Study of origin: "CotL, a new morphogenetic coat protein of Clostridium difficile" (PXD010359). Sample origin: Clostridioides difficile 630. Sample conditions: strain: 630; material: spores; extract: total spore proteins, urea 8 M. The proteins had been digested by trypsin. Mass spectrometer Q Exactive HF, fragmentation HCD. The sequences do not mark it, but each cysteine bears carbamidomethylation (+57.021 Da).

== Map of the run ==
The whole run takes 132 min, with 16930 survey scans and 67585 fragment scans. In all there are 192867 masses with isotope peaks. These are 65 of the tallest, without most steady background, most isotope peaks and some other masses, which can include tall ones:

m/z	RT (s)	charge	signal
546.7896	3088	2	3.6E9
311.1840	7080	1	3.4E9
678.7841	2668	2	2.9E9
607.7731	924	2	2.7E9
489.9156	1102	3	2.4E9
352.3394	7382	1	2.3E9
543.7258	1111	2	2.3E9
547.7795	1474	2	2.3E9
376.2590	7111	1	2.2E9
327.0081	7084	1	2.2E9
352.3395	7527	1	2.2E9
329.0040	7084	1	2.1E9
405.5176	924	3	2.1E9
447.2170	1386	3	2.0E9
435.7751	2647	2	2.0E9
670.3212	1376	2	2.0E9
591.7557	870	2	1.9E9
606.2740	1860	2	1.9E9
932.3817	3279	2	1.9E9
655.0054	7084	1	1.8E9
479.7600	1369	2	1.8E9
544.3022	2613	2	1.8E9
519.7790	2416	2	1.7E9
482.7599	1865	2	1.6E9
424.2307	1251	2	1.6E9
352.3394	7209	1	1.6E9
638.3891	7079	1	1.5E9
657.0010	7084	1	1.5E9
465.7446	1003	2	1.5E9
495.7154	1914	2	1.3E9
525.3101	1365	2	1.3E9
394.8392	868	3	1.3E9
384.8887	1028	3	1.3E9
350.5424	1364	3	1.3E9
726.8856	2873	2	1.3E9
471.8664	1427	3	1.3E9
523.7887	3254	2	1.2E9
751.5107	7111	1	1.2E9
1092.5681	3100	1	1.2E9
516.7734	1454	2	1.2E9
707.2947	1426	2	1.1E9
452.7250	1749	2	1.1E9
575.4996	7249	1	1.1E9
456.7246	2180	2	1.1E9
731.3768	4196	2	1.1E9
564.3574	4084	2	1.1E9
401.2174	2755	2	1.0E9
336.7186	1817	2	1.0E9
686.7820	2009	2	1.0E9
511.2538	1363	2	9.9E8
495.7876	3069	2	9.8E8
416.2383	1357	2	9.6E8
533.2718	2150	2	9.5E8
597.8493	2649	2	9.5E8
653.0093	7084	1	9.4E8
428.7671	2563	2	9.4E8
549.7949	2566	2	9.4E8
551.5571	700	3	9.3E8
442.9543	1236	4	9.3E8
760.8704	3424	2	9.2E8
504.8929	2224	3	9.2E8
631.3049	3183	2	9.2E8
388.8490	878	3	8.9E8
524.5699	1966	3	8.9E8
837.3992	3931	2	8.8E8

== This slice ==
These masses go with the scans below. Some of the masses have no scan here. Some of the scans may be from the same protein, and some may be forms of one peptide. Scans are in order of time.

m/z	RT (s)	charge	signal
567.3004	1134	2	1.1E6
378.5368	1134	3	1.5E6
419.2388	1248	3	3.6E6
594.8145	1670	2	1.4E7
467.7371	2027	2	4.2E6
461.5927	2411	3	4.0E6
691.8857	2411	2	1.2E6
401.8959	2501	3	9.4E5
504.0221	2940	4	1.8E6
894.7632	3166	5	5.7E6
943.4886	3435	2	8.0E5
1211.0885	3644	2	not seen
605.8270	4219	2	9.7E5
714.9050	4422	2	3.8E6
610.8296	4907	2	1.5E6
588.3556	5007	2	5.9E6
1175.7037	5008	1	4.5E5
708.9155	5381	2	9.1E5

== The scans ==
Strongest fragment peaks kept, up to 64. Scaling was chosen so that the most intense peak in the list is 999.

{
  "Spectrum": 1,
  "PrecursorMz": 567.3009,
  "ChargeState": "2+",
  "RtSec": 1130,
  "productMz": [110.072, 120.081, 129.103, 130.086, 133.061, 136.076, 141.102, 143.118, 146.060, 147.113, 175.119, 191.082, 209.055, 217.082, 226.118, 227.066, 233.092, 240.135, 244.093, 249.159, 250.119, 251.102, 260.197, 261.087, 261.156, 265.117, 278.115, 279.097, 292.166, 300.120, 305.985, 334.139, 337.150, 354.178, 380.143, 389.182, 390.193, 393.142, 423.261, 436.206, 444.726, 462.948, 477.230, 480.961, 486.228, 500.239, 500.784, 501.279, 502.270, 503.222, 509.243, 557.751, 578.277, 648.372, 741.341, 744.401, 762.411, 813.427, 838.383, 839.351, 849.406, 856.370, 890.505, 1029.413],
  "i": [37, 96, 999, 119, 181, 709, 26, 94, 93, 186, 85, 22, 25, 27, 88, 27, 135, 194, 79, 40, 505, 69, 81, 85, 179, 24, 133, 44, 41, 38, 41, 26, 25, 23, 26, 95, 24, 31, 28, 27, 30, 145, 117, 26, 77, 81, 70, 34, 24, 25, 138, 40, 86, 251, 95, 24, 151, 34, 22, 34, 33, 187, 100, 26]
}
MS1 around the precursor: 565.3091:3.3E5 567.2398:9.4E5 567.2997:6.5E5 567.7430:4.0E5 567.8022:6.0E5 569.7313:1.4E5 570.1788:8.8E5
Explained peaks: 129.103 = y1-H2O | 136.076 = imm Y | 648.372 = y5 | 147.113 = y1 | 762.411 = y6 | 130.086 = y1-NH3 | 890.505 = y7 | 389.182 = int PQY | 260.197 = y2 | 244.093 = b2 | 486.228 = b4 | 501.279 = y8-NH3²⁺ | 423.261 = y3 | 227.066 = b2-NH3 | 503.222 = int NPQY | 354.178 = b3-H2O
Possible identities:
* DQKNPQYIK (probable, 95%)

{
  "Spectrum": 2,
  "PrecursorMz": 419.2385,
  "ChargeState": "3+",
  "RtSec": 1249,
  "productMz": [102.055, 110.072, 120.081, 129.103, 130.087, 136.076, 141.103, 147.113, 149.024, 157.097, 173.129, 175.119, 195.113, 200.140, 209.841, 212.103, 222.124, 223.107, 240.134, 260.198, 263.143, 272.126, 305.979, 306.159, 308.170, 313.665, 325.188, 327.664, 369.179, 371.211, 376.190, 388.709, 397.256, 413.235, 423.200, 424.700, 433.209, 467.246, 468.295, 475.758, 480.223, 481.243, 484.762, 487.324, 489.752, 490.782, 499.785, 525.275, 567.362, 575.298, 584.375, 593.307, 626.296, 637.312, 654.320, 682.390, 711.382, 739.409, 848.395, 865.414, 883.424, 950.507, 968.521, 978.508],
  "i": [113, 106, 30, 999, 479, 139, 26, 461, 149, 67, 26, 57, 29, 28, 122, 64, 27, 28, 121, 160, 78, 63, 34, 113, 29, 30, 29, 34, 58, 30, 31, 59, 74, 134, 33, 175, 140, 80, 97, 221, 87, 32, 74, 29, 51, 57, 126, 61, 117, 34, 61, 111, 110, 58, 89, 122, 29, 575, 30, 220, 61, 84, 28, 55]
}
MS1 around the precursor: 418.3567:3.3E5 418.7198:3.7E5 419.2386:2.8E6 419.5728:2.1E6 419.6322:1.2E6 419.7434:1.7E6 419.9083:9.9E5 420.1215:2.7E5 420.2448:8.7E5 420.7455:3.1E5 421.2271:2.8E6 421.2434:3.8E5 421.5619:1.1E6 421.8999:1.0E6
Explained peaks: 129.103 = y1-H2O | 130.087 = y1-NH3 | 147.113 = y1 | 865.414 = b7-H2O | 260.198 = y2 | 433.209 = b7-H2O²⁺ | 413.235 = precursor-H2O³⁺ | 499.785 = y8²⁺ | 240.134 = b2-H2O | 102.055 = a1 | 654.320 = b5-H2O | 263.143 = b4-H2O²⁺ | 525.275 = b4-H2O | 883.424 = b7 | 584.375 = y5 | 369.179 = b3-H2O | 490.782 = y8-H2O²⁺ | 978.508 = b8-H2O | 489.752 = b8-H2O²⁺ | 327.664 = b5-H2O²⁺ | 376.190 = b6-H2O²⁺ | 487.324 = y4 | 325.188 = int PNI
Possible identities:
* EKEREPNILK (secure, 99%)

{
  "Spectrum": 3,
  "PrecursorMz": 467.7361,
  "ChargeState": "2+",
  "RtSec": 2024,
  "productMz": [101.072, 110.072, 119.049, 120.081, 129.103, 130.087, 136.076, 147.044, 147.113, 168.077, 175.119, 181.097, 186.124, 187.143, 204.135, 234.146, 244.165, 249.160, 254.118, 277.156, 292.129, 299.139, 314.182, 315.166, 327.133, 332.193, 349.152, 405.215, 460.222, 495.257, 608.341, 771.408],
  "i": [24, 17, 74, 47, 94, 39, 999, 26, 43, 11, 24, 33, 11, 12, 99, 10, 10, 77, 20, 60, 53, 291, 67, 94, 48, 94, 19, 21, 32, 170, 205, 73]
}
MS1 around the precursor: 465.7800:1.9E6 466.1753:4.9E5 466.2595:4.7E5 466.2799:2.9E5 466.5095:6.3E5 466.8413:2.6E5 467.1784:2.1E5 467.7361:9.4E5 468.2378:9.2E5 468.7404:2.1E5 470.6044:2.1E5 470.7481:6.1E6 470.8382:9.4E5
Explained peaks: 136.076 = imm Y | 299.139 = a2 | 608.341 = y5 | 495.257 = y4 | 204.135 = y2 | 315.166 = y3-NH3 | 129.103 = y1-H2O | 332.193 = y3 | 249.160 = int YI-CO | 771.408 = y6 | 314.182 = y3-H2O | 277.156 = int YI | 292.129 = int YQ | 327.133 = b2 | 147.113 = y1 | 130.087 = y1-NH3 | 101.072 = imm Q | 405.215 = int IYQ | 349.152 = int YQG | 186.124 = y2-H2O
Possible identities:
* YYIYQGK (secure, 99%)

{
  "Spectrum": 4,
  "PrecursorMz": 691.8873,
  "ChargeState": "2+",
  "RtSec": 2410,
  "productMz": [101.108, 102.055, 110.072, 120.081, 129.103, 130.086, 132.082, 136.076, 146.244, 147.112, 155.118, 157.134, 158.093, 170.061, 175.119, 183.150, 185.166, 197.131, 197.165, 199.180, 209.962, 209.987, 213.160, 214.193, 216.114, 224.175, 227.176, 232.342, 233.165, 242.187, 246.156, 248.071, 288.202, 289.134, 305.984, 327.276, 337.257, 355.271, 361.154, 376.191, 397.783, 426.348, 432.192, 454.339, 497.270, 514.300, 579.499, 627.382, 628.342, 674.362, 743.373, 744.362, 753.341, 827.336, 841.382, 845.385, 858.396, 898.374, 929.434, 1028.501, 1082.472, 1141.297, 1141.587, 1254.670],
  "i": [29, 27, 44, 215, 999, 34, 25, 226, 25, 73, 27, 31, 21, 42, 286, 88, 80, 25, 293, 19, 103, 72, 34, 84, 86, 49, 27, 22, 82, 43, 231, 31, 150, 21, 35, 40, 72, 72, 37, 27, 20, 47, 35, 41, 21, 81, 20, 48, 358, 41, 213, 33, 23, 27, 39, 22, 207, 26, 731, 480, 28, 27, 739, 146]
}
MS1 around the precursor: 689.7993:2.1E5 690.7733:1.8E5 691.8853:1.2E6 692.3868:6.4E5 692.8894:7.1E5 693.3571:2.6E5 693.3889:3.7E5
Explained peaks: 1141.587 = y10 | 929.434 = y8 | 1028.501 = y9 | 628.342 = y5 | 175.119 = y1 | 743.373 = y6 | 858.396 = y7 | 288.202 = y2 | 1254.670 = y11 | 214.193 = a2 | 514.300 = y4 | 185.166 = int LV-CO | 337.257 = b3-H2O | 355.271 = b3 | 224.175 = b2-H2O | 242.187 = b2 | 454.339 = b4 | 327.276 = a3 | 213.160 = int LV | 101.108 = a1 | 102.055 = imm E | 227.176 = int IL | 158.093 = y1-NH3 | 497.270 = y4-NH3 | 199.180 = int IL-CO
Possible identities:
* KILVADDNPEIR (secure, 99%)

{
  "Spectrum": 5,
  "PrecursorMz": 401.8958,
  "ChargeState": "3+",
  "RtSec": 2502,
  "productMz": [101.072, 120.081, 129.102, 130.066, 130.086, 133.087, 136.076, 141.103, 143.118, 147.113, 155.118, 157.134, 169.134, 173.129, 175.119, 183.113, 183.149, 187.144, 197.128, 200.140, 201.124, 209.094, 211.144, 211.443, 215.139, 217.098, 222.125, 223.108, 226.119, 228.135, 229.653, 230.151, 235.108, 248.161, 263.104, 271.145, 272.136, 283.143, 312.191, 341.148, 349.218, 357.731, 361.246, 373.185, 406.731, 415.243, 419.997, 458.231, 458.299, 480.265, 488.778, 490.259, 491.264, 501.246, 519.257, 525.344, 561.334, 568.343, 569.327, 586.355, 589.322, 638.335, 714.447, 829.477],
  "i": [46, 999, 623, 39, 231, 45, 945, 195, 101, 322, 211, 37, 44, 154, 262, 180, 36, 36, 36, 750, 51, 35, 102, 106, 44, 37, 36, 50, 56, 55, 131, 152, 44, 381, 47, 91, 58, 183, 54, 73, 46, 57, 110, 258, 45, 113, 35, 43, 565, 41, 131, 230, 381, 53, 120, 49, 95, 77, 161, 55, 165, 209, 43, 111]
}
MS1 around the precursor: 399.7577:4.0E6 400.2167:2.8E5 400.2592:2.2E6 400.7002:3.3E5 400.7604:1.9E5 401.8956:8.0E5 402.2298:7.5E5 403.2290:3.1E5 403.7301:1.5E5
Explained peaks: 120.081 = imm F | 200.140 = a2 | 129.102 = y1-H2O | 458.299 = y4 | 248.161 = y2 | 147.113 = y1 | 130.086 = y1-NH3 | 569.327 = y5-NH3 | 230.151 = y2-H2O | 488.778 = y8²⁺ | 229.653 = y4²⁺ | 519.257 = int FDKQ | 415.243 = y7²⁺ | 829.477 = y7 | 361.246 = y3 | 211.144 = int PL | 568.343 = y5-H2O | 357.731 = y6²⁺ | 226.119 = int QP | 228.135 = b2 | 586.355 = y5 | 312.191 = int PLT | 263.104 = int FD | 349.218 = y6-NH3²⁺ | 101.072 = imm Q | 406.731 = y7-NH3²⁺ | 235.108 = int FD-CO | 215.139 = int LT | 714.447 = y6 | 480.265 = y8-NH3²⁺ | 183.149 = int PL-CO | 197.128 = int LT-H2O | 187.144 = int LT-CO
Possible identities:
* NIFDKQPLTK (secure, 99%)

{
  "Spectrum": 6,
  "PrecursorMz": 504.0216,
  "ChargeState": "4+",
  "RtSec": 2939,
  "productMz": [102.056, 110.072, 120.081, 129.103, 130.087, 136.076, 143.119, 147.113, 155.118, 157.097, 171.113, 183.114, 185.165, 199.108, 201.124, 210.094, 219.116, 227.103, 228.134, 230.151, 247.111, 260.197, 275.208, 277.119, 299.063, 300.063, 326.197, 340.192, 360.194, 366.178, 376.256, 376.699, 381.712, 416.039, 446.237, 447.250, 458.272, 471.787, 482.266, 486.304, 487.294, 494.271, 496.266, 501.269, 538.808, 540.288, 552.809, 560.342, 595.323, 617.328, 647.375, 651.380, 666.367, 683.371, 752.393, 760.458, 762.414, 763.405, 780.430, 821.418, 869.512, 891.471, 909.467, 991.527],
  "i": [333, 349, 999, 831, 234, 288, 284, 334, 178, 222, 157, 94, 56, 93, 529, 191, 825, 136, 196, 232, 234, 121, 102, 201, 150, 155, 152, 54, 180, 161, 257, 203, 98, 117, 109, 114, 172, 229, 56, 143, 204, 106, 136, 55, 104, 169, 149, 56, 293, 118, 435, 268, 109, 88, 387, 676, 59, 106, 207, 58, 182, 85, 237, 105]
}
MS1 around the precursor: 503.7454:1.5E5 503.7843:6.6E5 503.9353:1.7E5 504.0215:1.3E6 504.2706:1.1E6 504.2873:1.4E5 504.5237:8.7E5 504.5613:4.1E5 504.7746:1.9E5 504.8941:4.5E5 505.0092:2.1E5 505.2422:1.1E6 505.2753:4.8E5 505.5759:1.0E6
Explained peaks: 120.081 = imm F | 129.103 = y1-H2O | 201.124 = a2 | 110.072 = imm H | 147.113 = y1 | 102.056 = imm E | 595.323 = b5 | 143.119 = int LG-CO | 651.380 = y5 | 376.256 = y3 | 909.467 = y7 | 130.087 = y1-NH3 | 230.151 = int KT | 780.430 = y6 | 487.294 = y4-NH3 | 277.119 = int EF | 540.288 = y9²⁺ | 366.178 = b3 | 171.113 = int LG | 326.197 = y5²⁺ | 552.809 = b10²⁺ | 486.304 = y4-H2O | 496.266 = b9²⁺ | 227.103 = int PE | 617.328 = b11²⁺ | 446.237 = y7-H2O²⁺ | 494.271 = b4 | 763.405 = y6-NH3 | 991.527 = b9 | 275.208 = y2 | 381.712 = y6-H2O²⁺ | 199.108 = b5³⁺ | 891.471 = y7-H2O | 762.414 = y6-H2O | 821.418 = b7
Possible identities:
* DLHKTPELGLEEFQTKK (secure, 99%)
Apparently also in the isolation window: M[Oxidation]VISSNVLK, charge 2, m/z 503.78; its peaks: 247.111 = b2 | 260.197 = y2 | 360.194 = b3 | 560.342 = y5 | 647.375 = y6 | 760.458 = y7

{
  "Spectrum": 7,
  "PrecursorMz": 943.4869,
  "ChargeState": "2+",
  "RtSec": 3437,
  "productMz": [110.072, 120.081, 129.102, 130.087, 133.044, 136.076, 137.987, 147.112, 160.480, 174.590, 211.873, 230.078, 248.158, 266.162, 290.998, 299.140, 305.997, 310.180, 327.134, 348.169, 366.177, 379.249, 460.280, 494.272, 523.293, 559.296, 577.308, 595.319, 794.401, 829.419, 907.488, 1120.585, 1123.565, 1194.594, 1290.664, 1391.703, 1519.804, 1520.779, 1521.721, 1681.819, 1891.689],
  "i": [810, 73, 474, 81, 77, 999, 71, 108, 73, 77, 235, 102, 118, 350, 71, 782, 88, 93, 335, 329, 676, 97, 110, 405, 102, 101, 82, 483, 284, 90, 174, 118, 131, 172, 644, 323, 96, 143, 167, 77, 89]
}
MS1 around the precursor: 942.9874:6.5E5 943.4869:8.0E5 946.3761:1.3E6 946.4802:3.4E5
Explained peaks: 110.072 = imm H | 366.177 = b3 | 1290.664 = y11 | 595.319 = b5 | 129.102 = y1-H2O | 494.272 = b4 | 266.162 = int HK | 348.169 = b3-H2O | 1391.703 = y12 | 248.158 = y2 | 147.112 = y1 | 523.293 = y4 | 1519.804 = y13 | 577.308 = b5-H2O | 130.087 = y1-NH3 | 120.081 = imm F
Possible identities:
* DLHKTPELGLEEFQTK at M+1 (probable, 90%)

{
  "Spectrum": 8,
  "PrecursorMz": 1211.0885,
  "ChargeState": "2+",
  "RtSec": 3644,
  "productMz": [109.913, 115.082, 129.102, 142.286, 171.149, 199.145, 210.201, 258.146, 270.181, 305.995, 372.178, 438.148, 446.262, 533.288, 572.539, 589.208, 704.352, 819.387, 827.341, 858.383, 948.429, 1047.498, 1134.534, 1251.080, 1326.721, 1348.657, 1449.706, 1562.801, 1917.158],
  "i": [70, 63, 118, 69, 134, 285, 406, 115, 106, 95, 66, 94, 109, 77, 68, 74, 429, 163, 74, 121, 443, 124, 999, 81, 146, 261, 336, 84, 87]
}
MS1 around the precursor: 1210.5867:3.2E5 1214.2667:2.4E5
Explained peaks: 1134.534 = y11 | 948.429 = y9 | 704.352 = y7 | 1449.706 = y14 | 199.145 = b2 | 1348.657 = y13 | 819.387 = y8 | 171.149 = a2 | 1047.498 = y10 | 858.383 = b8 | 129.102 = y1-H2O | 258.146 = y2-H2O | 446.262 = y4 | 270.181 = b3 | 1562.801 = y15 | 533.288 = y5 | 372.178 = int EEI
Possible identities:
* VVASQDEEITTISVEDNGSGIEK at M+1 (secure, 99%)

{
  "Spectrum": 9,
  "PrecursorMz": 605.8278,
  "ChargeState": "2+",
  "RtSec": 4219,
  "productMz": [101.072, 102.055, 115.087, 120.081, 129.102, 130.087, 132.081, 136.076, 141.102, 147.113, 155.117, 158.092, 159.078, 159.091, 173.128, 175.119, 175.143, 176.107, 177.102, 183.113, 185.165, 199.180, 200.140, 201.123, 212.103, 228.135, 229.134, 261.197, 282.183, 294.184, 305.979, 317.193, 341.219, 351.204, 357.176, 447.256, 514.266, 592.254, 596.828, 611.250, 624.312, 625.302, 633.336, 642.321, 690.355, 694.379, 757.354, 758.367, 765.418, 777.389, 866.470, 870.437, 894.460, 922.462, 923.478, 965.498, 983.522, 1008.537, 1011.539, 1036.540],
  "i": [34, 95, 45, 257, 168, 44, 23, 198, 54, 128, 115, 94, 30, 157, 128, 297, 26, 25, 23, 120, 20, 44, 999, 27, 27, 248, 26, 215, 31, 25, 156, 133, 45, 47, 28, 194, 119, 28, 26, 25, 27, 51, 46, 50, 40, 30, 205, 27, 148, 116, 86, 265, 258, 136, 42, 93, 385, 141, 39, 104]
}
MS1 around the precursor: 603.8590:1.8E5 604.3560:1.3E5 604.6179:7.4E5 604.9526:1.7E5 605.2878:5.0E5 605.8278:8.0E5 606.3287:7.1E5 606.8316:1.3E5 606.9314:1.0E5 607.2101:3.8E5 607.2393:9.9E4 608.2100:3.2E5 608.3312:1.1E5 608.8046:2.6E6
Explained peaks: 200.140 = a2 | 983.522 = y8 | 870.437 = y7 | 120.081 = imm F | 228.135 = b2 | 757.354 = y6 | 136.076 = imm Y | 129.102 = y1-H2O | 147.113 = y1 | 514.266 = y4 | 625.302 = y5-NH3 | 642.321 = y5 | 351.204 = y3 | 341.219 = b3 | 130.087 = y1-NH3 | 101.072 = imm Q | 357.176 = int LDQ | 596.828 = precursor-H2O²⁺ | 294.184 = y2
Possible identities:
* NIILDQYGFK (secure, 99%)

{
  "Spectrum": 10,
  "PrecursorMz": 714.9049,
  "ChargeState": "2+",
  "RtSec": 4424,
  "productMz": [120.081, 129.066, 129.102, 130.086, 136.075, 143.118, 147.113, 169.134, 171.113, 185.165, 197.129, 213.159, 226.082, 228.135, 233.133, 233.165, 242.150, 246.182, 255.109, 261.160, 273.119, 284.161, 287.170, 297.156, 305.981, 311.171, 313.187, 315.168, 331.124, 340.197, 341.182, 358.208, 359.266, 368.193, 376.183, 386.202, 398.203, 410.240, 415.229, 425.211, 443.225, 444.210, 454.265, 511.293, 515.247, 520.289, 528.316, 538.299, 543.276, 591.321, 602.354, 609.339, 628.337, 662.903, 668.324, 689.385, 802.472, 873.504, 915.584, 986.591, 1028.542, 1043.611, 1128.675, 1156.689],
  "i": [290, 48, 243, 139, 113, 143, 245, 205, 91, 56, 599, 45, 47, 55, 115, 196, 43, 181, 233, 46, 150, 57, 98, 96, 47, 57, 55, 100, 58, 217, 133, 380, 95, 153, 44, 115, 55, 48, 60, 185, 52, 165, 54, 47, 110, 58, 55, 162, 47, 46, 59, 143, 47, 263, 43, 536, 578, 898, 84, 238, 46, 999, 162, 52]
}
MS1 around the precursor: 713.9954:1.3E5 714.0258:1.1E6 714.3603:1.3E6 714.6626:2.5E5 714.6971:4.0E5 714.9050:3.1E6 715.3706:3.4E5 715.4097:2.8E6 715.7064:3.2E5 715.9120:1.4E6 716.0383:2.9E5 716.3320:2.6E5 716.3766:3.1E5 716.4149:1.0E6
Explained peaks: 1043.611 = y10 | 873.504 = y8 | 802.472 = y7 | 689.385 = y6 | 358.208 = a5 | 147.113 = y1 | 129.102 = y1-H2O | 986.591 = y9 | 255.109 = b4-H2O | 425.211 = b6-H2O | 246.182 = y2 | 444.210 = int ISNE | 538.299 = b7-H2O | 368.193 = b5-H2O | 273.119 = b4 | 143.118 = int GL-CO | 609.339 = b8-H2O | 130.086 = y1-NH3 | 386.202 = b5 | 315.168 = int ISN | 297.156 = int ISN-H2O | 359.266 = y3 | 171.113 = int GL | 415.229 = a6 | 602.354 = y5 | 331.124 = int SNE | 185.165 = int IV-CO | 228.135 = int GLG | 443.225 = b6 | 1156.689 = y11 | 129.066 = b2 | 213.159 = int IV | 242.150 = int GLA
Possible identities:
* AGSGLGLAISNEIVK (secure, 99%)

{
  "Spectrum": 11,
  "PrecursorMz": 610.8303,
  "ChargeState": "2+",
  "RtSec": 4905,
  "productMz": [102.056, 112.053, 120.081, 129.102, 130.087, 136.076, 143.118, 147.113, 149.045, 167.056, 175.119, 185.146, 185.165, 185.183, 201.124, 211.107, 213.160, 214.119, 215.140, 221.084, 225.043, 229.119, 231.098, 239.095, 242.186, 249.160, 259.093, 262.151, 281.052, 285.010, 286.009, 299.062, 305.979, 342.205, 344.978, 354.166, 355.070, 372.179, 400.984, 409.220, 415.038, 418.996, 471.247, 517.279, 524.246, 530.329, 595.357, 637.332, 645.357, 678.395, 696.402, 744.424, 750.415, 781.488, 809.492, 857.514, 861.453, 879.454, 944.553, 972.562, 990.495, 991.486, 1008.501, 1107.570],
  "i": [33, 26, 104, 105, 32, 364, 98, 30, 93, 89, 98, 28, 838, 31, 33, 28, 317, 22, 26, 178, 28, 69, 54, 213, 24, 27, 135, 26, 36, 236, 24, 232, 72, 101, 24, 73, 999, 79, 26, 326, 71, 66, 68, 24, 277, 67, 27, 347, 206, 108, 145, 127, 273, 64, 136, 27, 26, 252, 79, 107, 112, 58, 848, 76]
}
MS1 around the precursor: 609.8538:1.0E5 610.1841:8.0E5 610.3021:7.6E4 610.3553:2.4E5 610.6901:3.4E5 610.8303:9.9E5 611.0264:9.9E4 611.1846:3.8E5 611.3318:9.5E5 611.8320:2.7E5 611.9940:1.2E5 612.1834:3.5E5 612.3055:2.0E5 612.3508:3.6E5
Explained peaks: 1008.501 = y8 | 185.165 = a2 | 637.332 = y5 | 409.220 = y3 | 213.160 = b2 | 524.246 = y4 | 750.415 = y6 | 879.454 = y7 | 259.093 = int EE | 990.495 = y8-H2O | 120.081 = imm F | 342.205 = b3 | 175.119 = y1 | 372.179 = int EEL | 1107.570 = y9 | 354.166 = int EEL-H2O | 229.119 = int VE | 471.247 = b4 | 231.098 = int EE-CO | 102.056 = imm E | 201.124 = int VE-CO | 211.107 = int VE-H2O | 861.453 = y7-H2O | 262.151 = y2
Possible identities:
* LVEELLDFSR (secure, 99%)

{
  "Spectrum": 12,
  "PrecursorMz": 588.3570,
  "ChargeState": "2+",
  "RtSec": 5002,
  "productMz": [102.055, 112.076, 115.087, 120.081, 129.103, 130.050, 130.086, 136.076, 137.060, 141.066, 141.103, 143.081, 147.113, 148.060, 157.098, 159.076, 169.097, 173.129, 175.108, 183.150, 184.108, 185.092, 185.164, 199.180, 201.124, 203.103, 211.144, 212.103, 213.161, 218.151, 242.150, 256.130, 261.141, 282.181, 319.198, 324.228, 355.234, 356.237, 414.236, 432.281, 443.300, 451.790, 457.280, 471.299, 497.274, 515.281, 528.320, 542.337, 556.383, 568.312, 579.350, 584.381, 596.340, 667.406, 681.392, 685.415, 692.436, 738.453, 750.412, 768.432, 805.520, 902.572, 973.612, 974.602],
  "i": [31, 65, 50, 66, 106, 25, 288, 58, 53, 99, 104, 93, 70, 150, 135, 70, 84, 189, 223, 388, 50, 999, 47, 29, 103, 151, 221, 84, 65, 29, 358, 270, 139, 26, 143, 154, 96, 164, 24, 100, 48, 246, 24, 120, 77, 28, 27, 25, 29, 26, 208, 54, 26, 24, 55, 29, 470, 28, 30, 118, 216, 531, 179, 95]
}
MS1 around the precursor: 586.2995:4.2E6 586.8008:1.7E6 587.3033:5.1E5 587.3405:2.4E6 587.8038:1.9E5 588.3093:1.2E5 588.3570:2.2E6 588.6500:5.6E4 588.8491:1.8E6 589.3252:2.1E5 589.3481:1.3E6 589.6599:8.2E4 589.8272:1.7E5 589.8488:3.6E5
Explained peaks: 185.092 = b2-H2O | 902.572 = y8 | 692.436 = y6 | 183.150 = int PI-CO | 130.086 = y1-NH3 | 256.130 = b3-H2O | 451.790 = y8²⁺ | 175.108 = a2 | 211.144 = int PI | 805.520 = y7 | 579.350 = y5 | 973.612 = y9 | 324.228 = int PIL | 203.103 = b2 | 319.198 = y3 | 471.299 = int PILF | 129.103 = y1-H2O | 141.103 = int AP-CO | 201.124 = y2-NH3 | 432.281 = y4 | 169.097 = int AP | 147.113 = y1 | 120.081 = imm F | 584.381 = int PILFL | 218.151 = y2 | 282.181 = int API
Possible identities:
* TTAPILFLTAK (secure, 99%)

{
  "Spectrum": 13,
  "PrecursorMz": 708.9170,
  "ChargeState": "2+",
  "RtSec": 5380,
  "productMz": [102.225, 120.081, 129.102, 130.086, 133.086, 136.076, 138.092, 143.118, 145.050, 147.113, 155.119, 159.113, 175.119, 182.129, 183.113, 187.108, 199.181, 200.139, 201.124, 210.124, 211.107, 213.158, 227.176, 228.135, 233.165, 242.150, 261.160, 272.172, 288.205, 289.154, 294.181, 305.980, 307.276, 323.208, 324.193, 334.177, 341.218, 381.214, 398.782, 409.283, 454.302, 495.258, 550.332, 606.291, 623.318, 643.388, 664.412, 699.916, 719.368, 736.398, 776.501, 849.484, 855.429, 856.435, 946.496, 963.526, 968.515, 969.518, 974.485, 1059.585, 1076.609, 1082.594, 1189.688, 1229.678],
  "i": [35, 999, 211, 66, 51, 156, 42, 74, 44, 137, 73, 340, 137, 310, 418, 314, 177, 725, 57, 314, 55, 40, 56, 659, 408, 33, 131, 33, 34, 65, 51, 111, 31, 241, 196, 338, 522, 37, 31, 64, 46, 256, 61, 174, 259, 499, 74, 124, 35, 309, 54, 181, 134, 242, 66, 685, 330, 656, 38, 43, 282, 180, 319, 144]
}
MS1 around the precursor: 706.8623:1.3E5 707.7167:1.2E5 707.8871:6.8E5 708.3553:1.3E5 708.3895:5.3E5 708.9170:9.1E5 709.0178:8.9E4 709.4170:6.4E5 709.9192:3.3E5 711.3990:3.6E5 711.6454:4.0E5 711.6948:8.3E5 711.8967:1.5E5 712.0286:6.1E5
Explained peaks: 120.081 = imm F | 200.139 = a2 | 963.526 = y8 | 228.135 = b2 | 341.218 = b3 | 1189.688 = y10 | 210.124 = b2-H2O | 736.398 = y6 | 1076.609 = y9 | 623.318 = y5 | 495.258 = y4 | 323.208 = b3-H2O | 129.102 = y1-H2O | 324.193 = b3-NH3 | 849.484 = y7 | 199.181 = int LI-CO | 606.291 = y5-NH3 | 147.113 = y1 | 699.916 = precursor-H2O²⁺ | 946.496 = y8-NH3 | 130.086 = y1-NH3 | 550.332 = b5-H2O | 227.176 = int LI | 211.107 = b2-NH3 | 776.501 = b7-H2O | 294.181 = y2 | 454.302 = b4 | 1059.585 = y9-NH3 | 213.158 = int VL | 381.214 = y3 | 719.368 = y6-NH3 | 242.150 = int IQ
Possible identities:
* QVLINLIQNSFK (secure, 99%)

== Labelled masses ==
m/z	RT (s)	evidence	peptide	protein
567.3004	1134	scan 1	DQKNPQYIK	Stage 0 sporulation protein A homolog (Q183F8)
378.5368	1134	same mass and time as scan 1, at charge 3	DQKNPQYIK	Stage 0 sporulation protein A homolog (Q183F8)
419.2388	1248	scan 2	EKEREPNILK	Stage 0 sporulation protein A homolog (Q183F8)
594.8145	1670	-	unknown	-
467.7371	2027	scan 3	YYIYQGK	Stage 0 sporulation protein A homolog (Q183F8)
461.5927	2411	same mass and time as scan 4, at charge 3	KILVADDNPEIR	Stage 0 sporulation protein A homolog (Q183F8)
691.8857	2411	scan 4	KILVADDNPEIR	Stage 0 sporulation protein A homolog (Q183F8)
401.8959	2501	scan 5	NIFDKQPLTK	histidine kinase (Q186Z1)
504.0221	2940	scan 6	DLHKTPELGLEEFQTKK	Peptidase, M20D family (Q18BR9)
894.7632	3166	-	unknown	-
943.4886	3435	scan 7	DLHKTPELGLEEFQTK at M+1	Peptidase, M20D family (Q18BR9)
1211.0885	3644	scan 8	VVASQDEEITTISVEDNGSGIEK at M+1	histidine kinase (Q186Z1)
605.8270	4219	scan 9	NIILDQYGFK	histidine kinase (Q186Z1)
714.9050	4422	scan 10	AGSGLGLAISNEIVK	histidine kinase (Q186Z1)
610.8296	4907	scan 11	LVEELLDFSR	histidine kinase (Q186Z1)
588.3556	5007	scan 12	TTAPILFLTAK	Stage 0 sporulation protein A homolog (Q183F8)
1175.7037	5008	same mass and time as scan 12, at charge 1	TTAPILFLTAK	Stage 0 sporulation protein A homolog (Q183F8)
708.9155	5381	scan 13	QVLINLIQNSFK	histidine kinase (Q186Z1)

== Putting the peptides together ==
- Scans 1, 2, 3, 4 and 12: 5 peptides of Stage 0 sporulation protein A homolog (CD630_27220, Q183F8). These scans cover residues 8-19, 75-85, 123-139 and 216-224 of its 234 residues.
- Scans 5, 8, 9, 10, 11 and 13: 6 peptides of histidine kinase (CD630_17830, Q186Z1). These scans cover residues 72-81, 95-104, 305-314, 372-383, 393-415 and 433-447 of its 477 residues.
- Scans 6 and 7: 2 peptides of Peptidase, M20D family (CD630_13980, Q18BR9). These scans cover residues 24-40 of its 392 residues.